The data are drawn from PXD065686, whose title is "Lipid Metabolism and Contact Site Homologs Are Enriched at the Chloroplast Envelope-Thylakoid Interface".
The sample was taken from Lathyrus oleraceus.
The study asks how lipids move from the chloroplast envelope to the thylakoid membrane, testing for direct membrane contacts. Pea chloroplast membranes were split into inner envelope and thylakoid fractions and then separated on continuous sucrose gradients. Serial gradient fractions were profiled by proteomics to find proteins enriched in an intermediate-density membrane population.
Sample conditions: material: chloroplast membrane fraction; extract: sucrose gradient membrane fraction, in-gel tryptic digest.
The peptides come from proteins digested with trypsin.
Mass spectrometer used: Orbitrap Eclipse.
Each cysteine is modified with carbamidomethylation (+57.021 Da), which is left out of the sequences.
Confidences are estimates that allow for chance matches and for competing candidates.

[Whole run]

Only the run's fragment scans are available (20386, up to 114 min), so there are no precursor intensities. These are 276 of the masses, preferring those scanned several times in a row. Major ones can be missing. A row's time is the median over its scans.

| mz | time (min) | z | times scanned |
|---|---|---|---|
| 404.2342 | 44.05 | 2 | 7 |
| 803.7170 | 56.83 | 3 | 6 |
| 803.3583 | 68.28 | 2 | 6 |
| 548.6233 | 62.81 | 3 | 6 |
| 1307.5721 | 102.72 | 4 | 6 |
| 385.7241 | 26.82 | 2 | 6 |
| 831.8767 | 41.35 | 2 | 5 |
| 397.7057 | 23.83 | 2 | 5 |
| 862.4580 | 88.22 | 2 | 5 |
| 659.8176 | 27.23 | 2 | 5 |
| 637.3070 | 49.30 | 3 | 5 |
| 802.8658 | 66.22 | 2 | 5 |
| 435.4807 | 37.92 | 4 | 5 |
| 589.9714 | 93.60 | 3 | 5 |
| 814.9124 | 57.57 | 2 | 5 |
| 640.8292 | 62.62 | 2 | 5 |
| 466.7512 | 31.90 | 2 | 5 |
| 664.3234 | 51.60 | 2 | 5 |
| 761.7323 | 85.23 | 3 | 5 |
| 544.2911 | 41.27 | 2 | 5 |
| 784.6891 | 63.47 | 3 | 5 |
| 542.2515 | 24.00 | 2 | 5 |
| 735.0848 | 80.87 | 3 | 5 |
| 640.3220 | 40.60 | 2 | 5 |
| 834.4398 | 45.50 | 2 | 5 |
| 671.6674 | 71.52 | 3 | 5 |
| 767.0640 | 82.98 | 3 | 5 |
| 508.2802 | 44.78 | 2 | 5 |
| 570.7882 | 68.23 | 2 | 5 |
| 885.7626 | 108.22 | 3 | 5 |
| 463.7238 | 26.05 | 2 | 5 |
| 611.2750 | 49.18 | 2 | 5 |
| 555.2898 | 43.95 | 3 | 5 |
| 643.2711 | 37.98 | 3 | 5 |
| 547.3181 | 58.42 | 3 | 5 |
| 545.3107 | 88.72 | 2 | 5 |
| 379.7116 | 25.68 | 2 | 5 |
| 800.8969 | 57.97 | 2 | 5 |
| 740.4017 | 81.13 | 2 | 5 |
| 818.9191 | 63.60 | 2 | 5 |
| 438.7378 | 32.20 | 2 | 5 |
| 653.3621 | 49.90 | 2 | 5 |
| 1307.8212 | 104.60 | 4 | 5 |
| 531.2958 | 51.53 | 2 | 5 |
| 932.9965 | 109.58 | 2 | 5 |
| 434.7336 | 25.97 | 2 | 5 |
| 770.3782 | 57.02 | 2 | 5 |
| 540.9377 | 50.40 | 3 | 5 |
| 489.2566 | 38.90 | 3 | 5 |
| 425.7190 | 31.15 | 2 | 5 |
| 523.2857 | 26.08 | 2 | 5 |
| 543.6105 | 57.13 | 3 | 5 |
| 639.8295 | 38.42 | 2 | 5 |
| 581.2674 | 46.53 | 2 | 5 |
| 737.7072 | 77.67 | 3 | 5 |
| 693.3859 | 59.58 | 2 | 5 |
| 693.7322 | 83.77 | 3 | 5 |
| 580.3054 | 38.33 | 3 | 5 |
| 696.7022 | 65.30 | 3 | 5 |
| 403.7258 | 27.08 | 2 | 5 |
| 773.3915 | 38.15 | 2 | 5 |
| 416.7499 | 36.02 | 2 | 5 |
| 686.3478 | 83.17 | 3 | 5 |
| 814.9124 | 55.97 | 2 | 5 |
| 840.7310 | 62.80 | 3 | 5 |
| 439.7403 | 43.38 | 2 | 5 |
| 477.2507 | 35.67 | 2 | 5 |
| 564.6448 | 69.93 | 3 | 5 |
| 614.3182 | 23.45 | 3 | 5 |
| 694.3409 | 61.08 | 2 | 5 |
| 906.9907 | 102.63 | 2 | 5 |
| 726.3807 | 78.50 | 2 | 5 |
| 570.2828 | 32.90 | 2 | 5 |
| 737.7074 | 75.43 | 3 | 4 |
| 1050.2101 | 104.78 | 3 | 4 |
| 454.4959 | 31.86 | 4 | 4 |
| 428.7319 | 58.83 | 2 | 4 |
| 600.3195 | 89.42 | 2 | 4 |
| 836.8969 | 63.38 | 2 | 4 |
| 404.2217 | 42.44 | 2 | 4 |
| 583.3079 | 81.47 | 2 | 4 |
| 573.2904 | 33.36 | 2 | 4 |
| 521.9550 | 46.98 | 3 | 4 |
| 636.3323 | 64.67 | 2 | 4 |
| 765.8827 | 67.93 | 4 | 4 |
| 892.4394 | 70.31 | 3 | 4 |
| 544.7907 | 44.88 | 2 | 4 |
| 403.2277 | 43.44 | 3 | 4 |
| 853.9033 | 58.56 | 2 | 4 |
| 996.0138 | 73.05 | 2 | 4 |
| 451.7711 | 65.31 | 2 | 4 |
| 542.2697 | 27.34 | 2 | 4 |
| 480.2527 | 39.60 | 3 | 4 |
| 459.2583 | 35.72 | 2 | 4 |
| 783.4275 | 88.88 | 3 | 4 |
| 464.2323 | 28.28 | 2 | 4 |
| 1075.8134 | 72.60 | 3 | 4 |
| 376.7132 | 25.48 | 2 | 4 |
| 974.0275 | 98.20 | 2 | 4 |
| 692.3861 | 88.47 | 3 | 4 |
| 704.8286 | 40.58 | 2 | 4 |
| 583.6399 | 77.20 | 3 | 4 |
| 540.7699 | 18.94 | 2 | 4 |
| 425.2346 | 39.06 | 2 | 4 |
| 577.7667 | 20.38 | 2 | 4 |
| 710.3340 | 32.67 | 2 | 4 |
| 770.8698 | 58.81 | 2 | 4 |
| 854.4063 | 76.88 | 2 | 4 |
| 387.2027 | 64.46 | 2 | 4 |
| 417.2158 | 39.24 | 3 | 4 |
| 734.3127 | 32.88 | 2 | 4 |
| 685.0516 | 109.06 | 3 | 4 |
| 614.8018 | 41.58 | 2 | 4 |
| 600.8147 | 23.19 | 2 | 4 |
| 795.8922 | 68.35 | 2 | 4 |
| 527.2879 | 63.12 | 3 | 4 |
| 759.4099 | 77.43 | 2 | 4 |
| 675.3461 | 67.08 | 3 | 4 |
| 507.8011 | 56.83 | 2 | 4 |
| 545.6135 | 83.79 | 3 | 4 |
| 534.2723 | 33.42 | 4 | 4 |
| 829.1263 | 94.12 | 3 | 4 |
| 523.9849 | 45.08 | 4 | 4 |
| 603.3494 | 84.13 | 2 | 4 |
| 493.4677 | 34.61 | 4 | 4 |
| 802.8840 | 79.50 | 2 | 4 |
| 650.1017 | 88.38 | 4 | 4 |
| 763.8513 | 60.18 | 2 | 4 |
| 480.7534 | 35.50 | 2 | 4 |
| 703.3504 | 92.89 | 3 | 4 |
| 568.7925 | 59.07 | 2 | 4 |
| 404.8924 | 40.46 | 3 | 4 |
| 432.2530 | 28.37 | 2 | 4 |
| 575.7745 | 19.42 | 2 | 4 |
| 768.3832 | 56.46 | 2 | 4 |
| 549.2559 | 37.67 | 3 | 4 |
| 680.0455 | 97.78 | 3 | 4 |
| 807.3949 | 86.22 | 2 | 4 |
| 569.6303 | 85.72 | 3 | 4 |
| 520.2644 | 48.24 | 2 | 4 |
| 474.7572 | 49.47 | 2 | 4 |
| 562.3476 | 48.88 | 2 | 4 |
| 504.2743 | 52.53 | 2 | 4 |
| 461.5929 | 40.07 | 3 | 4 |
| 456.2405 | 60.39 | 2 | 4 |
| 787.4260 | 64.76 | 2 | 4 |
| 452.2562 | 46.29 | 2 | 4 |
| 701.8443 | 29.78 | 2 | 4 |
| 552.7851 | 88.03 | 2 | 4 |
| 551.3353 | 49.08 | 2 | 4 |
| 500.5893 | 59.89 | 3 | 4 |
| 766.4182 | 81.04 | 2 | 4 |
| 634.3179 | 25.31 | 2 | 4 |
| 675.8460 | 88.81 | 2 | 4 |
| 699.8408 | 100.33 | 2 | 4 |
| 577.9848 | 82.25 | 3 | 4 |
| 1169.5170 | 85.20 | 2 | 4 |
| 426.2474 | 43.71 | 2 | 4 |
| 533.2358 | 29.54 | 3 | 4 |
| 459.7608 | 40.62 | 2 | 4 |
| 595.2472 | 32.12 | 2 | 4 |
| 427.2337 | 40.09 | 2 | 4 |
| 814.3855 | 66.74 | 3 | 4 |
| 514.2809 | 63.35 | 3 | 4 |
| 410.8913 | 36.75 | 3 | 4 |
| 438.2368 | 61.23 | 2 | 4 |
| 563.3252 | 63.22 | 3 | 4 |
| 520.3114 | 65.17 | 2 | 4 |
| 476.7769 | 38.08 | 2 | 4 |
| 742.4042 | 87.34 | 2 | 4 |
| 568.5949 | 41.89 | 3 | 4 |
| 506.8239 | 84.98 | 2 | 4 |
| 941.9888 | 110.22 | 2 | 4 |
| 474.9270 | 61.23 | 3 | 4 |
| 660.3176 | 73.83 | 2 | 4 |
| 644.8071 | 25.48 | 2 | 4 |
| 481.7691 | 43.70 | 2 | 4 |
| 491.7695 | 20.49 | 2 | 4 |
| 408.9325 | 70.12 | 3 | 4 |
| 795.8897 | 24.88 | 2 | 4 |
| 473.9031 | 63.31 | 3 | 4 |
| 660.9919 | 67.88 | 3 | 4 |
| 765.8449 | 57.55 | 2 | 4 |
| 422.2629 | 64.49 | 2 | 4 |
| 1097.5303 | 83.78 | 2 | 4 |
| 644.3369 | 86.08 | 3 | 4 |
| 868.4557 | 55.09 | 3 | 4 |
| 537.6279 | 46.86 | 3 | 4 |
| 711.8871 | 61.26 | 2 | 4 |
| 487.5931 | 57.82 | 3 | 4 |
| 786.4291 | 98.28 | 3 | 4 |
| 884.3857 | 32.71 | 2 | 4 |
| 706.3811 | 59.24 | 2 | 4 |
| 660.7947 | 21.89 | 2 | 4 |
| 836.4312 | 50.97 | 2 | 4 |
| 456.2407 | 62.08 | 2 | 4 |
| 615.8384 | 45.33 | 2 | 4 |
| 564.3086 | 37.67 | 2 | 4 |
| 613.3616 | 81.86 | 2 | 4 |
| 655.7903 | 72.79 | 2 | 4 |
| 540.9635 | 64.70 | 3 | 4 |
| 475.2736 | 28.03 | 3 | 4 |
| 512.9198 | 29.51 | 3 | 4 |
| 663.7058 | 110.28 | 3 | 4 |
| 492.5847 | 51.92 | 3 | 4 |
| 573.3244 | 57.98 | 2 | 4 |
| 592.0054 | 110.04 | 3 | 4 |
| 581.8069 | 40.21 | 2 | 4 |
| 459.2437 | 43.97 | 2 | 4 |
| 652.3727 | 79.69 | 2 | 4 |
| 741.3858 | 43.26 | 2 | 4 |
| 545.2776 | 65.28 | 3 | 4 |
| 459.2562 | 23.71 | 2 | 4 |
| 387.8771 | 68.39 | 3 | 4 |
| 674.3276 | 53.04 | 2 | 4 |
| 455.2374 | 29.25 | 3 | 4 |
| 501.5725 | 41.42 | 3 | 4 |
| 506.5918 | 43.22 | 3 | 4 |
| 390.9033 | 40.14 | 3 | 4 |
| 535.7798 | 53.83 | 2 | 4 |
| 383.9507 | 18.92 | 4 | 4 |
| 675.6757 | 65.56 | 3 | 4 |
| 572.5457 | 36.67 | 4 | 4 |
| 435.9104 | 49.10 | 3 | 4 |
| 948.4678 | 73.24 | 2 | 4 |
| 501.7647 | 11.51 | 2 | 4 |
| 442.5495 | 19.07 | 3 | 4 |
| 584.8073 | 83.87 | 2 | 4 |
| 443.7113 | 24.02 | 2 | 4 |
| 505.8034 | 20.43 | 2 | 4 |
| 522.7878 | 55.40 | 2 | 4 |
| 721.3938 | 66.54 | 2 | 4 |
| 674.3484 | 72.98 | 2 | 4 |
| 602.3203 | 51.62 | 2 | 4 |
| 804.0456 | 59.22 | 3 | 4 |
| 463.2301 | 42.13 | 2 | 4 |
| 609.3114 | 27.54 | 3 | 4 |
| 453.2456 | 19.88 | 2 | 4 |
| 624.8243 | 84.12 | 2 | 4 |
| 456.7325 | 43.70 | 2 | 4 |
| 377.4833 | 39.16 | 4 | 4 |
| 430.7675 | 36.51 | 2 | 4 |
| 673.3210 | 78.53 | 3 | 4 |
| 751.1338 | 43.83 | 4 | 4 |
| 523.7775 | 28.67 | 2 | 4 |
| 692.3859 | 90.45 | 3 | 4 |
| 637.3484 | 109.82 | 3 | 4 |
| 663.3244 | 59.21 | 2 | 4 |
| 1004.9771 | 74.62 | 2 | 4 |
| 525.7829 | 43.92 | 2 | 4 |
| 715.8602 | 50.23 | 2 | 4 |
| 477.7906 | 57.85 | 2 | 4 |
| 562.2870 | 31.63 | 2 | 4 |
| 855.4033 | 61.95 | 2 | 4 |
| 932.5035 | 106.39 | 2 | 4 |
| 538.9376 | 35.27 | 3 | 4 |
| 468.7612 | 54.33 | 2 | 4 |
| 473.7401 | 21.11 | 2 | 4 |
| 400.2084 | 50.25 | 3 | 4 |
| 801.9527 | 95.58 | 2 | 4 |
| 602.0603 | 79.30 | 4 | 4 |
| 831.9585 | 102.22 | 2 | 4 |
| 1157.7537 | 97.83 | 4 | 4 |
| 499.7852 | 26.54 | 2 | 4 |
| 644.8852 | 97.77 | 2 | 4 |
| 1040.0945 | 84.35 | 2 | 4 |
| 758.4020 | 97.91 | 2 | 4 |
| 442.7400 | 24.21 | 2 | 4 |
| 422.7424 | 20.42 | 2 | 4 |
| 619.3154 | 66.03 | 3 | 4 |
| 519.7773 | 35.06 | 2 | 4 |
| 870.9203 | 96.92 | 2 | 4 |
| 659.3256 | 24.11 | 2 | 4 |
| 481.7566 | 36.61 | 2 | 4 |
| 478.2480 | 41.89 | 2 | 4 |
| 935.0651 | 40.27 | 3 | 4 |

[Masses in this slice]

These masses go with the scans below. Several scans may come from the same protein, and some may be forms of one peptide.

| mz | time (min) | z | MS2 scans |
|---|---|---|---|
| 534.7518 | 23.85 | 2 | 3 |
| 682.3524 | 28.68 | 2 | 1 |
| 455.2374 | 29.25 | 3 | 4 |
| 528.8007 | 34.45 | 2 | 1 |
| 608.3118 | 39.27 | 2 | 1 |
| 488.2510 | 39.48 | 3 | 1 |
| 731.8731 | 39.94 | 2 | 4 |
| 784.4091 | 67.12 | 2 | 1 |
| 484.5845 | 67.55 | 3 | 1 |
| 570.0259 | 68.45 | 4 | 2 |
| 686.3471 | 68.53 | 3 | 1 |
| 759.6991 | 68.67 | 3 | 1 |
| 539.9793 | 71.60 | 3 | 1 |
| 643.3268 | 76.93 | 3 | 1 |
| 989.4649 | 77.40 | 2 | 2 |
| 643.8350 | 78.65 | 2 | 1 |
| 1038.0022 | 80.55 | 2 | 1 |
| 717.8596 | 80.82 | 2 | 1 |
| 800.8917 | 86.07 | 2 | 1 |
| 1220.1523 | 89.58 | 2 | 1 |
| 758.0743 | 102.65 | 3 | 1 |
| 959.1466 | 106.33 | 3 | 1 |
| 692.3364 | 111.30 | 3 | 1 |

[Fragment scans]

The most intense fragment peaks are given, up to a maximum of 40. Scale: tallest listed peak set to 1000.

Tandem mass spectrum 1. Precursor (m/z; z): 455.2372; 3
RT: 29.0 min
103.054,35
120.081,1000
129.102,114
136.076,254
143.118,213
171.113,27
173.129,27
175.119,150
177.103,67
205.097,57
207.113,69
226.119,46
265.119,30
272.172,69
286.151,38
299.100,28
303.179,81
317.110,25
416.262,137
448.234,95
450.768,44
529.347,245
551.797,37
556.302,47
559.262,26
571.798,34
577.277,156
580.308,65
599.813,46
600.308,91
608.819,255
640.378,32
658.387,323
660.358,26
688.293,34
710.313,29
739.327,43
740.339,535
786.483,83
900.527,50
Best hit: FGGSDNKELLQR
Probability: 0.99
From: Chalcone isomerase domain-containing protein (KIW84_032202, A0A9D4XV48)
Peak assignments:
103.054,35 = unknown
120.081,1000 = imm. F
129.102,114 = unknown
136.076,254 = unknown
143.118,213 = unknown
171.113,27 = unknown
173.129,27 = unknown
175.119,150 = y1
177.103,67 = a2
205.097,57 = b2
207.113,69 = unknown
226.119,46 = unknown
265.119,30 = unknown
272.172,69 = unknown
286.151,38 = y2-NH3
299.100,28 = SDN-H2O internal
303.179,81 = y2
317.110,25 = SDN internal
416.262,137 = y3
448.234,95 = unknown
450.768,44 = y7++
529.347,245 = y4
551.797,37 = y9++
556.302,47 = unknown
559.262,26 = unknown
571.798,34 = y10-NH3++
577.277,156 = unknown
580.308,65 = y10++
599.813,46 = y11-H2O++
600.308,91 = y11-NH3++
608.819,255 = y11++
640.378,32 = y5-H2O
658.387,323 = y5
660.358,26 = unknown
688.293,34 = unknown
710.313,29 = unknown
739.327,43 = unknown
740.339,535 = unknown
786.483,83 = y6
900.527,50 = y7

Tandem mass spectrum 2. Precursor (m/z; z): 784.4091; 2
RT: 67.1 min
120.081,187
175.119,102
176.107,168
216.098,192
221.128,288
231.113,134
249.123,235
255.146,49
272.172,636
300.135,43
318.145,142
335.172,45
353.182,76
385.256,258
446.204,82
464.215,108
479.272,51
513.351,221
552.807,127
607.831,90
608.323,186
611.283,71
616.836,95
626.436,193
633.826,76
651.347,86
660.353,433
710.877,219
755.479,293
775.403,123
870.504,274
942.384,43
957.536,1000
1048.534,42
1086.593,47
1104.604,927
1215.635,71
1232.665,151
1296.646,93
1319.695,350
Best hit: FTSQFSDEIKIPR
Probability: 0.99
From: Chalcone isomerase domain-containing protein (KIW84_032202, A0A9D4XV48)
Peak assignments:
120.081,187 = imm. F
175.119,102 = y1
176.107,168 = unknown
216.098,192 = SQ internal
221.128,288 = a2
231.113,134 = b2-H2O
249.123,235 = b2
255.146,49 = y2-NH3
272.172,636 = y2
300.135,43 = unknown
318.145,142 = b3-H2O
335.172,45 = unknown
353.182,76 = unknown
385.256,258 = y3
446.204,82 = b4-H2O
464.215,108 = b4
479.272,51 = y8++
513.351,221 = y4
552.807,127 = y9++
607.831,90 = y10-H2O++
608.323,186 = y10-NH3++
611.283,71 = b5
616.836,95 = y10++
626.436,193 = y5
633.826,76 = unknown
651.347,86 = y11-H2O++
660.353,433 = y11++
710.877,219 = y12++
755.479,293 = y6
775.403,123 = precursor-H2O++
870.504,274 = y7
942.384,43 = b8
957.536,1000 = y8
1048.534,42 = unknown
1086.593,47 = y9-H2O
1104.604,927 = y9
1215.635,71 = y10-NH3
1232.665,151 = y10
1296.646,93 = b11
1319.695,350 = y11

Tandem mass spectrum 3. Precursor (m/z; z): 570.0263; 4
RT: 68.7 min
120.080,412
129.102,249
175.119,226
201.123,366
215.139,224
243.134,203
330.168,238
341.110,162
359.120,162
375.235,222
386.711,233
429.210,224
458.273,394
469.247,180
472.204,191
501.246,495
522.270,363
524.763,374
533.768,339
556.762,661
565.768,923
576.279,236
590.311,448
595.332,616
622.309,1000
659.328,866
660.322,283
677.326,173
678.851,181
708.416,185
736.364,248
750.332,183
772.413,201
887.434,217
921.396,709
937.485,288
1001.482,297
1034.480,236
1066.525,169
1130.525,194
Best hit: GNKEFTEDLLENDIHM(ox)TVR
Probability: 0.99
From: Chalcone isomerase domain-containing protein (KIW84_032202, A0A9D4XV48)
Peak assignments:
120.080,412 = imm. F
129.102,249 = unknown
175.119,226 = y1
201.123,366 = TV internal
215.139,224 = LE-CO internal
243.134,203 = LE internal
330.168,238 = y5++
341.110,162 = END-H2O internal
359.120,162 = END internal
375.235,222 = y3
386.711,233 = y6++
429.210,224 = b4
458.273,394 = y4-CH4SO
469.247,180 = y8-CH4SO++
472.204,191 = LEND internal
501.246,495 = y8++
522.270,363 = y4
524.763,374 = unknown
533.768,339 = y9-CH4SO++
556.762,661 = y9-H2O++
565.768,923 = y9++
576.279,236 = b5
590.311,448 = y10-CH4SO++
595.332,616 = y5-CH4SO
622.309,1000 = y10++
659.328,866 = y5
660.322,283 = unknown
677.326,173 = b6
678.851,181 = y11++
708.416,185 = y6-CH4SO
736.364,248 = y12++
750.332,183 = unknown
772.413,201 = y6
887.434,217 = y7
921.396,709 = b8
937.485,288 = y8-CH4SO
1001.482,297 = y8
1034.480,236 = b9
1066.525,169 = y9-CH4SO
1130.525,194 = y9

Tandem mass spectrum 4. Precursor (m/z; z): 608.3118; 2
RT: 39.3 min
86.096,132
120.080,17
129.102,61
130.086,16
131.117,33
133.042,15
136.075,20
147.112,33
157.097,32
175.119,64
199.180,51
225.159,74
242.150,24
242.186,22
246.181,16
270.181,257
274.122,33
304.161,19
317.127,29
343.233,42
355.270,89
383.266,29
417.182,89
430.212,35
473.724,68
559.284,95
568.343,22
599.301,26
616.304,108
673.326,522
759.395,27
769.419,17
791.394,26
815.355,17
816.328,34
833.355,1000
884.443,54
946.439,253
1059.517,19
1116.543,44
Best hit: VGLICGGPSAER
Probability: 0.99
From: ATP-grasp domain-containing protein (KIW84_034043, A0A9D4Y2F6)
Peak assignments:
86.096,132 = imm. L/I
120.080,17 = unknown
129.102,61 = a2
130.086,16 = unknown
131.117,33 = unknown
133.042,15 = imm. C(cam)
136.075,20 = unknown
147.112,33 = unknown
157.097,32 = b2
175.119,64 = y1
199.180,51 = unknown
225.159,74 = unknown
242.150,24 = unknown
242.186,22 = a3
246.181,16 = unknown
270.181,257 = b3
274.122,33 = IC internal
304.161,19 = y2
317.127,29 = unknown
343.233,42 = unknown
355.270,89 = a4
383.266,29 = b4
417.182,89 = y8++
430.212,35 = unknown
473.724,68 = y9++
559.284,95 = y5
568.343,22 = unknown
599.301,26 = precursor-H2O++
616.304,108 = y6
673.326,522 = y7
759.395,27 = unknown
769.419,17 = unknown
791.394,26 = unknown
815.355,17 = unknown
816.328,34 = y8-NH3
833.355,1000 = y8
884.443,54 = unknown
946.439,253 = y9
1059.517,19 = y10
1116.543,44 = y11

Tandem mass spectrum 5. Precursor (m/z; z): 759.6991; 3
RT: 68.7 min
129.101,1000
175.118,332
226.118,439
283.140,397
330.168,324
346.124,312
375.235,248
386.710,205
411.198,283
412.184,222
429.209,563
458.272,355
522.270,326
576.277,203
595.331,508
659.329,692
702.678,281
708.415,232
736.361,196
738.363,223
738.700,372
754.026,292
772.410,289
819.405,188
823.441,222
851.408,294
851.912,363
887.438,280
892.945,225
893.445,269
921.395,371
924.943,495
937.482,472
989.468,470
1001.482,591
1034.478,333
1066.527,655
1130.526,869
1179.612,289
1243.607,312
The same neutral mass as scan 3, at another charge and at about the same time. The peaks in common include that scan's y5, y5++, y6, y6++, y7, y8, y9 and y12++.
Best hit: GNKEFTEDLLENDIHM(ox)TVR
Probability: 0.99
From: Chalcone isomerase domain-containing protein (KIW84_032202, A0A9D4XV48)
Peak assignments:
129.101,1000 = unknown
175.118,332 = y1
226.118,439 = unknown
283.140,397 = b3-NH3
330.168,324 = y5++
346.124,312 = TED internal
375.235,248 = y3
386.710,205 = y6++
411.198,283 = b4-H2O
412.184,222 = b4-NH3
429.209,563 = b4
458.272,355 = y4-CH4SO
522.270,326 = y4
576.277,203 = b5
595.331,508 = y5-CH4SO
659.329,692 = y5
702.678,281 = y17+++
708.415,232 = y6-CH4SO
736.361,196 = y12++
738.363,223 = precursor-CH4SO+++
738.700,372 = precursor-CH4SO+++ isotope
754.026,292 = precursor-NH3+++
772.410,289 = y6
819.405,188 = y14-CH4SO++
823.441,222 = y7-CH4SO
851.408,294 = y14++
851.912,363 = y14++ isotope
887.438,280 = y7
892.945,225 = y15-CH4SO++
893.445,269 = y15-CH4SO++ isotope
921.395,371 = b8
924.943,495 = y15++
937.482,472 = y8-CH4SO
989.468,470 = y16++
1001.482,591 = y8
1034.478,333 = b9
1066.527,655 = y9-CH4SO
1130.526,869 = y9
1179.612,289 = y10-CH4SO
1243.607,312 = y10

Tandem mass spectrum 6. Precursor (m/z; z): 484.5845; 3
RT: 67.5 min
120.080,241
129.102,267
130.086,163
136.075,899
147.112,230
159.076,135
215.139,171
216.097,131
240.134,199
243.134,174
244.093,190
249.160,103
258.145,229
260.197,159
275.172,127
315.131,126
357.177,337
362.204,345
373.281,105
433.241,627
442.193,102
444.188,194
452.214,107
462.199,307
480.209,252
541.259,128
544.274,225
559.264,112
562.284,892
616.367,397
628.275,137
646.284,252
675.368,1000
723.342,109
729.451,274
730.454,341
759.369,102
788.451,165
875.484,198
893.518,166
Best hit: TGSSFPSILEASQK
Probability: 0.99
From: Chalcone isomerase domain-containing protein (KIW84_032202, A0A9D4XV48)
Peak assignments:
120.080,241 = imm. F
129.102,267 = y1-H2O
130.086,163 = y1-NH3
136.075,899 = unknown
147.112,230 = y1
159.076,135 = b2
215.139,171 = LE-CO internal
216.097,131 = SQ internal
240.134,199 = unknown
243.134,174 = LE internal
244.093,190 = unknown
249.160,103 = unknown
258.145,229 = y2-NH3
260.197,159 = unknown
275.172,127 = y2
315.131,126 = b4-H2O
357.177,337 = unknown
362.204,345 = y3
373.281,105 = unknown
433.241,627 = y4
442.193,102 = unknown
444.188,194 = unknown
452.214,107 = a5
462.199,307 = b5-H2O
480.209,252 = b5
541.259,128 = unknown
544.274,225 = y5-H2O
559.264,112 = unknown
562.284,892 = y5
616.367,397 = unknown
628.275,137 = unknown
646.284,252 = b7-H2O
675.368,1000 = y6
723.342,109 = unknown
729.451,274 = unknown
730.454,341 = unknown
759.369,102 = b8-H2O
788.451,165 = y7
875.484,198 = y8
893.518,166 = unknown

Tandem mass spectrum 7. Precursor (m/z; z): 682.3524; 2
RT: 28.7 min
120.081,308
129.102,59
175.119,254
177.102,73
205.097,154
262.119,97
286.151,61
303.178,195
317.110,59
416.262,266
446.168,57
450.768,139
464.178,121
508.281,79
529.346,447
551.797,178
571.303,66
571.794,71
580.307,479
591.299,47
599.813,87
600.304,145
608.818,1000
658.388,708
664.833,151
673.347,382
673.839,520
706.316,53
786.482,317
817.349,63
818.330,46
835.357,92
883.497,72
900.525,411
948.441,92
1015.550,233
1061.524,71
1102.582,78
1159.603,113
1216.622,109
Same neutral mass as scan 1, at another charge and at about the same time. The peaks in common include scan 1's y4, y5, y6, y7, y7++, y9++, y10++ and y11++.
Best hit: FGGSDNKELLQR
Probability: 0.99
From: Chalcone isomerase domain-containing protein (KIW84_032202, A0A9D4XV48)
Peak assignments:
120.081,308 = imm. F
129.102,59 = unknown
175.119,254 = y1
177.102,73 = a2
205.097,154 = b2
262.119,97 = b3
286.151,61 = y2-NH3
303.178,195 = y2
317.110,59 = SDN internal
416.262,266 = y3
446.168,57 = b5-H2O
450.768,139 = y7++
464.178,121 = b5
508.281,79 = y8++
529.346,447 = y4
551.797,178 = y9++
571.303,66 = y10-H2O++
571.794,71 = y10-NH3++
580.307,479 = y10++
591.299,47 = unknown
599.813,87 = y11-H2O++
600.304,145 = y11-NH3++
608.818,1000 = y11++
658.388,708 = y5
664.833,151 = unknown
673.347,382 = precursor-H2O++
673.839,520 = precursor-NH3++
706.316,53 = b7
786.482,317 = y6
817.349,63 = b8-H2O
818.330,46 = b8-NH3
835.357,92 = b8
883.497,72 = y7-NH3
900.525,411 = y7
948.441,92 = b9
1015.550,233 = y8
1061.524,71 = b10
1102.582,78 = y9
1159.603,113 = y10
1216.622,109 = y11

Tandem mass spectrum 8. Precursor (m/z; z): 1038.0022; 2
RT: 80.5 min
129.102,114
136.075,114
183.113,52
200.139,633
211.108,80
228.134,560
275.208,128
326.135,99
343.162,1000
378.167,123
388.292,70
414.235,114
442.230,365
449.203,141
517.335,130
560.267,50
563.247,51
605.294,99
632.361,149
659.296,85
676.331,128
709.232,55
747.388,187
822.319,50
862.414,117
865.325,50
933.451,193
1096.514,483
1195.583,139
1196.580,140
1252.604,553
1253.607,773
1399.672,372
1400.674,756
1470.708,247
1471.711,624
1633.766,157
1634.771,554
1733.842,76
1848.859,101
Best hit: NIDVYAFGVYADDDEIKK
Probability: 0.99
From: Chalcone isomerase domain-containing protein (KIW84_032202, A0A9D4XV48)
Peak assignments:
129.102,114 = y1-H2O
136.075,114 = imm. Y
183.113,52 = unknown
200.139,633 = a2
211.108,80 = b2-NH3
228.134,560 = b2
275.208,128 = y2
326.135,99 = b3-NH3
343.162,1000 = b3
378.167,123 = DVY internal
388.292,70 = y3
414.235,114 = a4
442.230,365 = b4
449.203,141 = DVYA internal
517.335,130 = y4
560.267,50 = unknown
563.247,51 = unknown
605.294,99 = b5
632.361,149 = y5
659.296,85 = unknown
676.331,128 = b6
709.232,55 = unknown
747.388,187 = y6
822.319,50 = unknown
862.414,117 = y7
865.325,50 = unknown
933.451,193 = y8
1096.514,483 = y9
1195.583,139 = y10
1196.580,140 = y10 isotope
1252.604,553 = y11
1253.607,773 = y11 isotope
1399.672,372 = y12
1400.674,756 = unknown
1470.708,247 = y13
1471.711,624 = unknown
1633.766,157 = y14
1634.771,554 = unknown
1733.842,76 = unknown
1848.859,101 = unknown

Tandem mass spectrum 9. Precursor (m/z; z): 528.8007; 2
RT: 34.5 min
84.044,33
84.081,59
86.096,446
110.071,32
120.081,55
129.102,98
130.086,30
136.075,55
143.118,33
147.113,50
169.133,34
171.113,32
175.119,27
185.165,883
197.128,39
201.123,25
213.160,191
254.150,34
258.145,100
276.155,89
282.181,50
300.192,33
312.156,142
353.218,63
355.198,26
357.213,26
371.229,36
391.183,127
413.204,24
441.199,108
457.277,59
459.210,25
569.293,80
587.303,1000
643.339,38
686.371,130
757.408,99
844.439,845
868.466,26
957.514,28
Best hit: VISAVPVDEK
Probability: 0.99
From: Uncharacterized protein (KIW84_057006, A0A9D5AHJ7)
Peak assignments:
84.044,33 = imm. E-H2O
84.081,59 = imm. K-NH3
86.096,446 = imm. L/I
110.071,32 = unknown
120.081,55 = unknown
129.102,98 = y1-H2O
130.086,30 = y1-NH3
136.075,55 = unknown
143.118,33 = AV-CO internal
147.113,50 = y1
169.133,34 = VP-CO internal
171.113,32 = AV internal
175.119,27 = unknown
185.165,883 = a2
197.128,39 = VP internal
201.123,25 = IS internal
213.160,191 = b2
254.150,34 = unknown
258.145,100 = y2-H2O
276.155,89 = y2
282.181,50 = b3-H2O
300.192,33 = b3
312.156,142 = PVD internal
353.218,63 = b4-H2O
355.198,26 = SAVP internal
357.213,26 = unknown
371.229,36 = b4
391.183,127 = y3
413.204,24 = unknown
441.199,108 = PVDE internal
457.277,59 = unknown
459.210,25 = unknown
569.293,80 = y5-H2O
587.303,1000 = y5
643.339,38 = unknown
686.371,130 = y6
757.408,99 = y7
844.439,845 = y8
868.466,26 = unknown
957.514,28 = unknown

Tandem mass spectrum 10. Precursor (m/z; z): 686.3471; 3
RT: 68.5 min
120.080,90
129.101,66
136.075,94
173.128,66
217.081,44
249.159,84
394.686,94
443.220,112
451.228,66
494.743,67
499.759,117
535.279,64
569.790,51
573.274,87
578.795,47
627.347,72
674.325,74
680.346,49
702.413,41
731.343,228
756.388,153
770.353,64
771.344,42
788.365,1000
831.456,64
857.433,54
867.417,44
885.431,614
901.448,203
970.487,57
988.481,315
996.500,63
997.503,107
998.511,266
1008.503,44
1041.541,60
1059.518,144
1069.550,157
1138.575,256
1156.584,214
Best hit: EREVLEELASLGGTSSHSR
Probability: 0.99
From: DnaJ homologue (P92424)
Peak assignments:
120.080,90 = unknown
129.101,66 = unknown
136.075,94 = unknown
173.128,66 = unknown
217.081,44 = unknown
249.159,84 = unknown
394.686,94 = y8++
443.220,112 = b7++
451.228,66 = y9++
494.743,67 = y10++
499.759,117 = b8++
535.279,64 = b9++
569.790,51 = b10-H2O++
573.274,87 = y5
578.795,47 = b10++
627.347,72 = b5
674.325,74 = y6
680.346,49 = precursor-H2O+++
702.413,41 = unknown
731.343,228 = y7
756.388,153 = b6
770.353,64 = y8-H2O
771.344,42 = y8-NH3
788.365,1000 = y8
831.456,64 = unknown
857.433,54 = a7
867.417,44 = b7-H2O
885.431,614 = b7
901.448,203 = y9
970.487,57 = unknown
988.481,315 = y10
996.500,63 = unknown
997.503,107 = unknown
998.511,266 = b8
1008.503,44 = unknown
1041.541,60 = unknown
1059.518,144 = y11
1069.550,157 = b9
1138.575,256 = b10-H2O
1156.584,214 = b10

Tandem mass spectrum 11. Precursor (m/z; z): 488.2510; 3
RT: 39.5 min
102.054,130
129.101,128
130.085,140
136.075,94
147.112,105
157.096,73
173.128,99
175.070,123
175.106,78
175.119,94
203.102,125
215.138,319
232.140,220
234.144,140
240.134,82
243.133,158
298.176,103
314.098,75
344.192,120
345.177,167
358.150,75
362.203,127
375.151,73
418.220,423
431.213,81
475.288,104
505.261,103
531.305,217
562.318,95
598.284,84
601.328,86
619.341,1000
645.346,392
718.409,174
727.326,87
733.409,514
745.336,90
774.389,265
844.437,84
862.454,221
Best hit: TTIDGQEVGSIQSK
Probability: 0.99
From: Chalcone isomerase domain-containing protein (KIW84_032202, A0A9D4XV48)
Peak assignments:
102.054,130 = imm. E
129.101,128 = y1-H2O
130.085,140 = y1-NH3
136.075,94 = unknown
147.112,105 = y1
157.096,73 = VG internal
173.128,99 = unknown
175.070,123 = unknown
175.106,78 = a2
175.119,94 = unknown
203.102,125 = b2
215.138,319 = TI internal
232.140,220 = unknown
234.144,140 = y2
240.134,82 = unknown
243.133,158 = unknown
298.176,103 = b3-H2O
314.098,75 = unknown
344.192,120 = y3-H2O
345.177,167 = y3-NH3
358.150,75 = unknown
362.203,127 = y3
375.151,73 = unknown
418.220,423 = unknown
431.213,81 = b4
475.288,104 = y4
505.261,103 = unknown
531.305,217 = unknown
562.318,95 = y5
598.284,84 = b6-H2O
601.328,86 = y6-H2O
619.341,1000 = y6
645.346,392 = unknown
718.409,174 = y7
727.326,87 = b7-H2O
733.409,514 = unknown
745.336,90 = b7
774.389,265 = unknown
844.437,84 = unknown
862.454,221 = unknown
Probable co-eluting peptide: DSENLWGR (2+), giving y1 175.12, y2 232.14, y3 418.22, y4 531.31, y5 645.35, y6 774.39

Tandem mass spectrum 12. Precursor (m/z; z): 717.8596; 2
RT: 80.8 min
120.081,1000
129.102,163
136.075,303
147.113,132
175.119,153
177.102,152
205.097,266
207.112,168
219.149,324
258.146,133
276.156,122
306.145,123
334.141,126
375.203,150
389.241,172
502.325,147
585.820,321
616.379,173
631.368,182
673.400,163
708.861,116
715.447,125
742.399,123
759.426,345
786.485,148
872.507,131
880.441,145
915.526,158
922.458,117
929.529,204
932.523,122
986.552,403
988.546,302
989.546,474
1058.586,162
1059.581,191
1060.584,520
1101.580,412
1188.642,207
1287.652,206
Best hit: FGEDGGIQELLEK
Probability: 0.99
From: ATP-grasp domain-containing protein (KIW84_034043, A0A9D4Y2F6)
Peak assignments:
120.081,1000 = imm. F
129.102,163 = y1-H2O
136.075,303 = unknown
147.113,132 = y1
175.119,153 = unknown
177.102,152 = a2
205.097,266 = b2
207.112,168 = unknown
219.149,324 = unknown
258.146,133 = y2-H2O
276.156,122 = y2
306.145,123 = a3
334.141,126 = b3
375.203,150 = unknown
389.241,172 = y3
502.325,147 = y4
585.820,321 = unknown
616.379,173 = unknown
631.368,182 = y5
673.400,163 = unknown
708.861,116 = precursor-H2O++
715.447,125 = unknown
742.399,123 = y6-NH3
759.426,345 = y6
786.485,148 = unknown
872.507,131 = y7
880.441,145 = unknown
915.526,158 = unknown
922.458,117 = unknown
929.529,204 = y8
932.523,122 = unknown
986.552,403 = y9
988.546,302 = unknown
989.546,474 = unknown
1058.586,162 = unknown
1059.581,191 = unknown
1060.584,520 = unknown
1101.580,412 = y10
1188.642,207 = unknown
1287.652,206 = y12

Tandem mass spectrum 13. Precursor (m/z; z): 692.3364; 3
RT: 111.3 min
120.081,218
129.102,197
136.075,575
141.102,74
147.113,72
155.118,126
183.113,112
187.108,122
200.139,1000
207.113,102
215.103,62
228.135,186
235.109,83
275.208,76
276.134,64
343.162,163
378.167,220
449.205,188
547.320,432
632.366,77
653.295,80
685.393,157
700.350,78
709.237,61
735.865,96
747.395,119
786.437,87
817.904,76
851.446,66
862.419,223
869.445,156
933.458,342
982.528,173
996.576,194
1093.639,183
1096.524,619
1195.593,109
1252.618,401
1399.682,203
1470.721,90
The same neutral mass as scan 8, in a different charge state, but 31 min later. The peaks in common include scan 8's y6, y7, y8, y9, y10, y11, y12 and y13.
Best hit: NIDVYAFGVYADDDEIKK
Probability: 0.99
From: Chalcone isomerase domain-containing protein (KIW84_032202, A0A9D4XV48)
Peak assignments:
120.081,218 = imm. F
129.102,197 = y1-H2O
136.075,575 = imm. Y
141.102,74 = unknown
147.113,72 = y1
155.118,126 = unknown
183.113,112 = unknown
187.108,122 = DV-CO internal
200.139,1000 = a2
207.113,102 = YA-CO internal
215.103,62 = DV internal
228.135,186 = b2
235.109,83 = YA internal
275.208,76 = y2
276.134,64 = AFG internal
343.162,163 = b3
378.167,220 = DVY internal
449.205,188 = DVYA internal
547.320,432 = unknown
632.366,77 = y5
653.295,80 = unknown
685.393,157 = unknown
700.350,78 = y12++
709.237,61 = unknown
735.865,96 = y13++
747.395,119 = y6
786.437,87 = unknown
817.904,76 = unknown
851.446,66 = unknown
862.419,223 = y7
869.445,156 = unknown
933.458,342 = y8
982.528,173 = unknown
996.576,194 = unknown
1093.639,183 = unknown
1096.524,619 = y9
1195.593,109 = y10
1252.618,401 = y11
1399.682,203 = y12
1470.721,90 = y13

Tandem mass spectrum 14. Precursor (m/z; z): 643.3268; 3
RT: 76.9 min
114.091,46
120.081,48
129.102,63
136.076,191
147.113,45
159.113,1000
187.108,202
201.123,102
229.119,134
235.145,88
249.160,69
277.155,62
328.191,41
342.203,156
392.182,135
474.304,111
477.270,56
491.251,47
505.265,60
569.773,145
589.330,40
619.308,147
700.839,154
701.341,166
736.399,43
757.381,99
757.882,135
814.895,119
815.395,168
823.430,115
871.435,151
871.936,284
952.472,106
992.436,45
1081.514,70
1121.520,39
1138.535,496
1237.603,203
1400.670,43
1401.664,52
Best hit: SVLDLYVGEESFDKQAK
Probability: 0.99
From: Chalcone isomerase domain-containing protein (KIW84_032202, A0A9D4XV48)
Peak assignments:
114.091,46 = unknown
120.081,48 = imm. F
129.102,63 = y1-H2O
136.076,191 = imm. Y
147.113,45 = y1
159.113,1000 = a2
187.108,202 = b2
201.123,102 = y2-NH3
229.119,134 = LD internal
235.145,88 = unknown
249.160,69 = LY-CO internal
277.155,62 = LY internal
328.191,41 = unknown
342.203,156 = LDL internal
392.182,135 = DLY internal
474.304,111 = y4
477.270,56 = unknown
491.251,47 = DLYV internal
505.265,60 = LDLY internal
569.773,145 = y10++
589.330,40 = y5
619.308,147 = y11++
700.839,154 = y12++
701.341,166 = y12++ isotope
736.399,43 = y6
757.381,99 = y13++
757.882,135 = y13++ isotope
814.895,119 = y14++
815.395,168 = y14++ isotope
823.430,115 = y7
871.435,151 = y15++
871.936,284 = y15++ isotope
952.472,106 = y8
992.436,45 = unknown
1081.514,70 = y9
1121.520,39 = y10-NH3
1138.535,496 = y10
1237.603,203 = y11
1400.670,43 = y12
1401.664,52 = y12 isotope

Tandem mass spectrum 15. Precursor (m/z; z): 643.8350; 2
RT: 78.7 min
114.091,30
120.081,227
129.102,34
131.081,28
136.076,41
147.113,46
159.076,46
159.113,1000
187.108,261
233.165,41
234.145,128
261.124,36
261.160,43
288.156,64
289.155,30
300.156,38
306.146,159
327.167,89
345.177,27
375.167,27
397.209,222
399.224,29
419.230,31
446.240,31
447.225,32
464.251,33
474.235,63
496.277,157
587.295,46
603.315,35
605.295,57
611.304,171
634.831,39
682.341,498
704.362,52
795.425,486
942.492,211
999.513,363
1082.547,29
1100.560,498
Best hit: SVTGFLADVYSK
Probability: 0.99
From: RNA helicase (KIW84_030752, A0A9D4XTH6)
Peak assignments:
114.091,30 = unknown
120.081,227 = imm. F
129.102,34 = y1-H2O
131.081,28 = TG-CO internal
136.076,41 = imm. Y
147.113,46 = y1
159.076,46 = TG internal
159.113,1000 = a2
187.108,261 = b2
233.165,41 = FL-CO internal
234.145,128 = y2
261.124,36 = unknown
261.160,43 = FL internal
288.156,64 = b3
289.155,30 = unknown
300.156,38 = LAD internal
306.146,159 = TGF internal
327.167,89 = b4-H2O
345.177,27 = b4
375.167,27 = unknown
397.209,222 = y3
399.224,29 = LADV internal
419.230,31 = TGFL internal
446.240,31 = unknown
447.225,32 = FLAD internal
464.251,33 = unknown
474.235,63 = b5-H2O
496.277,157 = y4
587.295,46 = unknown
603.315,35 = unknown
605.295,57 = unknown
611.304,171 = y5
634.831,39 = precursor-H2O++
682.341,498 = y6
704.362,52 = unknown
795.425,486 = y7
942.492,211 = y8
999.513,363 = y9
1082.547,29 = y10-H2O
1100.560,498 = y10

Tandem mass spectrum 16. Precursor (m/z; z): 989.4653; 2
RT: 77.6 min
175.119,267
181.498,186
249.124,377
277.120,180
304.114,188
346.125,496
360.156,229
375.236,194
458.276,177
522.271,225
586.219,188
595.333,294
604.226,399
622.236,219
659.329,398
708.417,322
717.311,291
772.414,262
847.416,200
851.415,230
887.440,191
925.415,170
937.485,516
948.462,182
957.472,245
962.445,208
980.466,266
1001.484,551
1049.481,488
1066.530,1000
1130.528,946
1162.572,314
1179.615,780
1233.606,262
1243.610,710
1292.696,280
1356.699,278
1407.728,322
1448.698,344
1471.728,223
Compared with scan 5, this peptide measures about 299.16 Da lighter. The peaks in common include that scan's y4, y5, y6, y7, y8, y9, y10 and y14++. Moved by the same mass: scan 5's b5 to 277.12 (b2 here), b8 to 622.24 (b5 here).
Best hit: EFTEDLLENDIHM(ox)TVR
Probability: 0.99
From: Chalcone isomerase domain-containing protein (KIW84_032202, A0A9D4XV48)
Peak assignments:
175.119,267 = y1
181.498,186 = unknown
249.124,377 = a2
277.120,180 = b2
304.114,188 = unknown
346.125,496 = TED internal
360.156,229 = b3-H2O
375.236,194 = y3
458.276,177 = y4-CH4SO
522.271,225 = y4
586.219,188 = unknown
595.333,294 = y5-CH4SO
604.226,399 = b5-H2O
622.236,219 = b5
659.329,398 = y5
708.417,322 = y6-CH4SO
717.311,291 = b6-H2O
772.414,262 = y6
847.416,200 = unknown
851.415,230 = y14++
887.440,191 = y7
925.415,170 = unknown
937.485,516 = y8-CH4SO
948.462,182 = unknown
957.472,245 = precursor-CH4SO++
962.445,208 = unknown
980.466,266 = precursor-H2O++
1001.484,551 = y8
1049.481,488 = unknown
1066.530,1000 = y9-CH4SO
1130.528,946 = y9
1162.572,314 = unknown
1179.615,780 = y10-CH4SO
1233.606,262 = unknown
1243.610,710 = y10
1292.696,280 = y11-CH4SO
1356.699,278 = y11
1407.728,322 = y12-CH4SO
1448.698,344 = unknown
1471.728,223 = y12

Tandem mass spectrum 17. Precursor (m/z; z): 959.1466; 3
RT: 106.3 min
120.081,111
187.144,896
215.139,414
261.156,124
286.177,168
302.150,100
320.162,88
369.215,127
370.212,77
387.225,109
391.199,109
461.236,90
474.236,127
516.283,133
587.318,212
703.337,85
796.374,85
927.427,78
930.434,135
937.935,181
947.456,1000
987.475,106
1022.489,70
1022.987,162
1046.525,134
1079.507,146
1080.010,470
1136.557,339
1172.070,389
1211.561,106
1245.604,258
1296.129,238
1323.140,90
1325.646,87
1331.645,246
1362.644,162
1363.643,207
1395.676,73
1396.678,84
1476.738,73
Best hit: TLATFAINAVCTHLGCVVPFNQAENK
Probability: 0.90
From: Cytochrome b6-f complex iron-sulfur subunit, chloroplastic (petC, P26291)
Peak assignments:
120.081,111 = imm. F
187.144,896 = a2
215.139,414 = b2
261.156,124 = y2
286.177,168 = b3
302.150,100 = ATF-H2O internal
320.162,88 = ATF internal
369.215,127 = b4-H2O
370.212,77 = AINA internal
387.225,109 = b4
391.199,109 = ATFA internal
461.236,90 = y4
474.236,127 = y8++
516.283,133 = b5-H2O
587.318,212 = b6-H2O
703.337,85 = y6
796.374,85 = unknown
927.427,78 = unknown
930.434,135 = y8-NH3
937.935,181 = unknown
947.456,1000 = y8
987.475,106 = unknown
1022.489,70 = y18++
1022.987,162 = y18++ isotope
1046.525,134 = y9
1079.507,146 = y19++
1080.010,470 = unknown
1136.557,339 = unknown
1172.070,389 = unknown
1211.561,106 = unknown
1245.604,258 = unknown
1296.129,238 = unknown
1323.140,90 = unknown
1325.646,87 = unknown
1331.645,246 = unknown
1362.644,162 = y12
1363.643,207 = y12 isotope
1395.676,73 = unknown
1396.678,84 = unknown
1476.738,73 = unknown

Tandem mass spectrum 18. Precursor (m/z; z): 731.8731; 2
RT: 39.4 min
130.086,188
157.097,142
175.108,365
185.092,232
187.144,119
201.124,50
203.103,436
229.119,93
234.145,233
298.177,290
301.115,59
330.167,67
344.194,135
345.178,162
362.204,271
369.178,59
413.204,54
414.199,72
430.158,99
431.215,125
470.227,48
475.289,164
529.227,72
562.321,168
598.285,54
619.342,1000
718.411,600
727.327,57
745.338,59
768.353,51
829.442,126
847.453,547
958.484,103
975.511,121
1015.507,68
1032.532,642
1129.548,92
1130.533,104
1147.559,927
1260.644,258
The same neutral mass as scan 11, at another charge and at about the same time. Recurring here: that scan's b4, b7, y2, y3, y4, y5, y6 and y7.
Best hit: TTIDGQEVGSIQSK
Probability: 0.99
From: Chalcone isomerase domain-containing protein (KIW84_032202, A0A9D4XV48)
Peak assignments:
130.086,188 = y1-NH3
157.097,142 = VG internal
175.108,365 = a2
185.092,232 = b2-H2O
187.144,119 = unknown
201.124,50 = SI internal
203.103,436 = b2
229.119,93 = ID internal
234.145,233 = y2
298.177,290 = b3-H2O
301.115,59 = DGQ internal
330.167,67 = TID internal
344.194,135 = y3-H2O
345.178,162 = y3-NH3
362.204,271 = y3
369.178,59 = unknown
413.204,54 = b4-H2O
414.199,72 = IDGQ internal
430.158,99 = DGQE internal
431.215,125 = b4
470.227,48 = b5-H2O
475.289,164 = y4
529.227,72 = unknown
562.321,168 = y5
598.285,54 = b6-H2O
619.342,1000 = y6
718.411,600 = y7
727.327,57 = b7-H2O
745.338,59 = b7
768.353,51 = unknown
829.442,126 = y8-H2O
847.453,547 = y8
958.484,103 = y9-NH3
975.511,121 = y9
1015.507,68 = y10-NH3
1032.532,642 = y10
1129.548,92 = y11-H2O
1130.533,104 = y11-NH3
1147.559,927 = y11
1260.644,258 = y12

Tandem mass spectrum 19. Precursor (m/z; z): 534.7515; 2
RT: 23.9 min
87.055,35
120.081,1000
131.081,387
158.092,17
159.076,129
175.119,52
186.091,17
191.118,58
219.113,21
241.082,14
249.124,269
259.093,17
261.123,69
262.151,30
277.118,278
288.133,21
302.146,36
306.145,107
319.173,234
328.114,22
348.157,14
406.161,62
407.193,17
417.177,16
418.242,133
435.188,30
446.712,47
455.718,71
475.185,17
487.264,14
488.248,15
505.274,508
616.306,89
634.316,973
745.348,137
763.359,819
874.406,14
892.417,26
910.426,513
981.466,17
Best hit: SAFEESVGSR
Probability: 0.99
From: Chalcone isomerase domain-containing protein (KIW84_032202, A0A9D4XV48)
Peak assignments:
87.055,35 = unknown
120.081,1000 = imm. F
131.081,387 = a2
158.092,17 = y1-NH3
159.076,129 = b2
175.119,52 = y1
186.091,17 = unknown
191.118,58 = AF-CO internal
219.113,21 = AF internal
241.082,14 = EE-H2O internal
249.124,269 = FE-CO internal
259.093,17 = EE internal
261.123,69 = unknown
262.151,30 = y2
277.118,278 = FE internal
288.133,21 = b3-H2O
302.146,36 = y3-NH3
306.145,107 = b3
319.173,234 = y3
328.114,22 = unknown
348.157,14 = AFE internal
406.161,62 = FEE internal
407.193,17 = a4
417.177,16 = b4-H2O
418.242,133 = y4
435.188,30 = b4
446.712,47 = y8-H2O++
455.718,71 = y8++
475.185,17 = unknown
487.264,14 = y5-H2O
488.248,15 = y5-NH3
505.274,508 = y5
616.306,89 = y6-H2O
634.316,973 = y6
745.348,137 = y7-H2O
763.359,819 = y7
874.406,14 = unknown
892.417,26 = y8-H2O
910.426,513 = y8
981.466,17 = y9

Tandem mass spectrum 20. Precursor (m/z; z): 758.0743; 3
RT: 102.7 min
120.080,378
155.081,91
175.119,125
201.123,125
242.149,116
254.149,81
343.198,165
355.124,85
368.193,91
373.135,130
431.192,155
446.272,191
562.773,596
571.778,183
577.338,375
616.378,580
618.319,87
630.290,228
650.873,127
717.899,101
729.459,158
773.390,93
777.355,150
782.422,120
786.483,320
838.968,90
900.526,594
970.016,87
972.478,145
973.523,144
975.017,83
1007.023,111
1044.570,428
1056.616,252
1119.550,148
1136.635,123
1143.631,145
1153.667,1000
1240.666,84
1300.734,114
Best hit: AAVTPAFDAQFPGVNGLGISIAR
Probability: 0.99
From: Germin-like protein (glp3, Q9AR81)
Peak assignments:
120.080,378 = imm. F
155.081,91 = PG internal
175.119,125 = y1
201.123,125 = VT internal
242.149,116 = b3
254.149,81 = PGV internal
343.198,165 = b4
355.124,85 = unknown
368.193,91 = PGVN internal
373.135,130 = unknown
431.192,155 = PAFD internal
446.272,191 = y4
562.773,596 = unknown
571.778,183 = unknown
577.338,375 = y12++
616.378,580 = y6
618.319,87 = unknown
630.290,228 = PAFDAQ internal
650.873,127 = y13++
717.899,101 = unknown
729.459,158 = y7
773.390,93 = b8
777.355,150 = unknown
782.422,120 = unknown
786.483,320 = y8
838.968,90 = unknown
900.526,594 = y9
970.016,87 = unknown
972.478,145 = b10
973.523,144 = unknown
975.017,83 = unknown
1007.023,111 = y20-H2O++
1044.570,428 = unknown
1056.616,252 = y11
1119.550,148 = b11
1136.635,123 = y12-NH3
1143.631,145 = unknown
1153.667,1000 = y12
1240.666,84 = unknown
1300.734,114 = y13

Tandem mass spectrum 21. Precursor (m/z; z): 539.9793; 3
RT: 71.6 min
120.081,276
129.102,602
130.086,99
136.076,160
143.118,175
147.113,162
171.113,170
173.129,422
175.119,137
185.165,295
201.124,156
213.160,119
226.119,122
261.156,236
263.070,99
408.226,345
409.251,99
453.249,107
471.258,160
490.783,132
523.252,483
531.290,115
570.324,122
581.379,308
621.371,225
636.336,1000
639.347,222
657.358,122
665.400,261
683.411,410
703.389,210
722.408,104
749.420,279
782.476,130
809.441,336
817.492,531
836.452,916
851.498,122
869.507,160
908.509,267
Best hit: VLKPGSTVSILDFNK
Probability: 0.99
From: 2-phytyl-1,4-beta-naphthoquinone methyltransferase, chloroplastic (MENG, A0A9D5B7J1)
Peak assignments:
120.081,276 = imm. F
129.102,602 = y1-H2O
130.086,99 = y1-NH3
136.076,160 = unknown
143.118,175 = unknown
147.113,162 = y1
171.113,170 = unknown
173.129,422 = TV-CO internal
175.119,137 = unknown
185.165,295 = a2
201.124,156 = TV internal
213.160,119 = b2
226.119,122 = unknown
261.156,236 = y2
263.070,99 = unknown
408.226,345 = y3
409.251,99 = unknown
453.249,107 = unknown
471.258,160 = unknown
490.783,132 = unknown
523.252,483 = y4
531.290,115 = unknown
570.324,122 = unknown
581.379,308 = unknown
621.371,225 = unknown
636.336,1000 = y5
639.347,222 = y12++
657.358,122 = unknown
665.400,261 = b7-H2O
683.411,410 = b7
703.389,210 = y13++
722.408,104 = unknown
749.420,279 = y6
782.476,130 = b8
809.441,336 = unknown
817.492,531 = unknown
836.452,916 = y7
851.498,122 = b9-H2O
869.507,160 = b9
908.509,267 = unknown

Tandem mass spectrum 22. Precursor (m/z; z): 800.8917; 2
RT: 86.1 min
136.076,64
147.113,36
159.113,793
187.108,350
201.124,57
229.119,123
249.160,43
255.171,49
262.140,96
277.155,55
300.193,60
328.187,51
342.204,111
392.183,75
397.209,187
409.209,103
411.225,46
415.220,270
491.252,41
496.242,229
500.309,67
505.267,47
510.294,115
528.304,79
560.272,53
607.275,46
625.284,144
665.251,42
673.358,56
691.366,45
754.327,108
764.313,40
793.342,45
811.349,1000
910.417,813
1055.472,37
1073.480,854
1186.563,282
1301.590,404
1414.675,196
Relative to scan 14, this peptide measures about 327.19 Da lighter. Recurring here: scan 14's b2 and y1. Moved by the same mass: that scan's y5 to 262.14 (y2 here), y6 to 409.21 (y3 here), y7 to 496.24 (y4 here), y8 to 625.28 (y5 here), y9 to 754.33 (y6 here).
Best hit: SVLDLYVGEESFDK
Probability: 0.99
From: Chalcone isomerase domain-containing protein (KIW84_032202, A0A9D4XV48)
Peak assignments:
136.076,64 = imm. Y
147.113,36 = y1
159.113,793 = a2
187.108,350 = b2
201.124,57 = LD-CO internal
229.119,123 = LD internal
249.160,43 = LY-CO internal
255.171,49 = unknown
262.140,96 = y2
277.155,55 = LY internal
300.193,60 = b3
328.187,51 = VLD internal
342.204,111 = LDL internal
392.183,75 = y3-NH3
397.209,187 = b4-H2O
409.209,103 = y3
411.225,46 = unknown
415.220,270 = b4
491.252,41 = DLYV internal
496.242,229 = y4
500.309,67 = a5
505.267,47 = LDLY internal
510.294,115 = b5-H2O
528.304,79 = b5
560.272,53 = unknown
607.275,46 = y5-H2O
625.284,144 = y5
665.251,42 = unknown
673.358,56 = b6-H2O
691.366,45 = b6
754.327,108 = y6
764.313,40 = unknown
793.342,45 = y7-H2O
811.349,1000 = y7
910.417,813 = y8
1055.472,37 = y9-H2O
1073.480,854 = y9
1186.563,282 = y10
1301.590,404 = y11
1414.675,196 = y12

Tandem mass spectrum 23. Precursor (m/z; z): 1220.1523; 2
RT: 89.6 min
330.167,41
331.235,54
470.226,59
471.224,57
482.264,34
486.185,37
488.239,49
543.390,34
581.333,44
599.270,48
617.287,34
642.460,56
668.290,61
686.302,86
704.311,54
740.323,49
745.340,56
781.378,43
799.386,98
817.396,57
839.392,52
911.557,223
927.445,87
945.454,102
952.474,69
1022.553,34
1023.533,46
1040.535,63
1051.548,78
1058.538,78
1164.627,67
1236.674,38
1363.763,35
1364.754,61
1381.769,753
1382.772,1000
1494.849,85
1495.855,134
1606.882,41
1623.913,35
Best hit: TVEGTSELQIPSGTQPGDVLVLAK
Probability: 0.90
From: DnaJ homologue (P92424)
Peak assignments:
330.167,41 = b3
331.235,54 = y3
470.226,59 = b5-H2O
471.224,57 = PSGTQ internal
482.264,34 = PGDVL internal
486.185,37 = unknown
488.239,49 = b5
543.390,34 = y5
581.333,44 = PGDVLV internal
599.270,48 = unknown
617.287,34 = unknown
642.460,56 = y6
668.290,61 = unknown
686.302,86 = b7-H2O
704.311,54 = b7
740.323,49 = unknown
745.340,56 = unknown
781.378,43 = unknown
799.386,98 = b8-H2O
817.396,57 = b8
839.392,52 = unknown
911.557,223 = y9
927.445,87 = b9-H2O
945.454,102 = b9
952.474,69 = unknown
1022.553,34 = unknown
1023.533,46 = unknown
1040.535,63 = b10-H2O
1051.548,78 = unknown
1058.538,78 = b10
1164.627,67 = unknown
1236.674,38 = unknown
1363.763,35 = y14-H2O
1364.754,61 = y14-NH3
1381.769,753 = y14
1382.772,1000 = y14 isotope
1494.849,85 = y15
1495.855,134 = y15 isotope
1606.882,41 = unknown
1623.913,35 = unknown

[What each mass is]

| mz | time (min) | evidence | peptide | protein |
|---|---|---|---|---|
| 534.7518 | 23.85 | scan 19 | SAFEESVGSR | Chalcone isomerase domain-containing protein (A0A9D4XV48) |
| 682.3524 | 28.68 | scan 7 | FGGSDNKELLQR | Chalcone isomerase domain-containing protein (A0A9D4XV48) |
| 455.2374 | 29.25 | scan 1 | FGGSDNKELLQR | Chalcone isomerase domain-containing protein (A0A9D4XV48) |
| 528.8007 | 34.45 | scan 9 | VISAVPVDEK | Uncharacterized protein (A0A9D5AHJ7) |
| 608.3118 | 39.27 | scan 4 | VGLICGGPSAER | ATP-grasp domain-containing protein (A0A9D4Y2F6) |
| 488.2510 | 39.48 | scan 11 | TTIDGQEVGSIQSK | Chalcone isomerase domain-containing protein (A0A9D4XV48) |
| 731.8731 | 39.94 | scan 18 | TTIDGQEVGSIQSK | Chalcone isomerase domain-containing protein (A0A9D4XV48) |
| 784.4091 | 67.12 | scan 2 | FTSQFSDEIKIPR | Chalcone isomerase domain-containing protein (A0A9D4XV48) |
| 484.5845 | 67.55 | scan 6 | TGSSFPSILEASQK | Chalcone isomerase domain-containing protein (A0A9D4XV48) |
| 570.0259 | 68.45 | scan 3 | GNKEFTEDLLENDIHM(ox)TVR | Chalcone isomerase domain-containing protein (A0A9D4XV48) |
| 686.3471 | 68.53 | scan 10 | EREVLEELASLGGTSSHSR | DnaJ homologue (P92424) |
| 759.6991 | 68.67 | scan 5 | GNKEFTEDLLENDIHM(ox)TVR | Chalcone isomerase domain-containing protein (A0A9D4XV48) |
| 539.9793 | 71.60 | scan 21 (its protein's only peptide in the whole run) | VLKPGSTVSILDFNK | MENG (rests on one peptide) |
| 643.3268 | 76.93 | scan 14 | SVLDLYVGEESFDKQAK | Chalcone isomerase domain-containing protein (A0A9D4XV48) |
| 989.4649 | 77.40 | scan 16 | EFTEDLLENDIHM(ox)TVR | Chalcone isomerase domain-containing protein (A0A9D4XV48) |
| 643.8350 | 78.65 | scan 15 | SVTGFLADVYSK | RNA helicase (A0A9D4XTH6) |
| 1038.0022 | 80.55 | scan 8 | NIDVYAFGVYADDDEIKK | Chalcone isomerase domain-containing protein (A0A9D4XV48) |
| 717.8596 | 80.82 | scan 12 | FGEDGGIQELLEK | ATP-grasp domain-containing protein (A0A9D4Y2F6) |
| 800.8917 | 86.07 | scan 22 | SVLDLYVGEESFDK | Chalcone isomerase domain-containing protein (A0A9D4XV48) |
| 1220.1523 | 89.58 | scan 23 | TVEGTSELQIPSGTQPGDVLVLAK | DnaJ homologue (P92424) |
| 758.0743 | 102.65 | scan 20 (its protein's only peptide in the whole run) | AAVTPAFDAQFPGVNGLGISIAR | glp3 (rests on one peptide) |
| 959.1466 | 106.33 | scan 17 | TLATFAINAVCTHLGCVVPFNQAENK | petC |
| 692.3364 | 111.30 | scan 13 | NIDVYAFGVYADDDEIKK | Chalcone isomerase domain-containing protein (A0A9D4XV48) |

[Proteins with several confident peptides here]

- Scans 1, 2, 3, 5, 6, 7, 8, 11, 13, 14, 16, 18, 19 and 22: 10 peptides of Chalcone isomerase domain-containing protein (KIW84_032202, A0A9D4XV48). These scans cover residues 86-99, 115-132, 148-166, 181-190, 194-218, 234-247 and 252-268 of its 281 residues.
- Scans 4 and 12: 2 peptides of ATP-grasp domain-containing protein (KIW84_034043, A0A9D4Y2F6). These scans cover residues 78-89 and 173-185 of its 951 residues.
- Scans 10 and 23: 2 peptides of DnaJ homologue (P92424). These scans cover residues 362-385 and 416-434 of its 498 residues.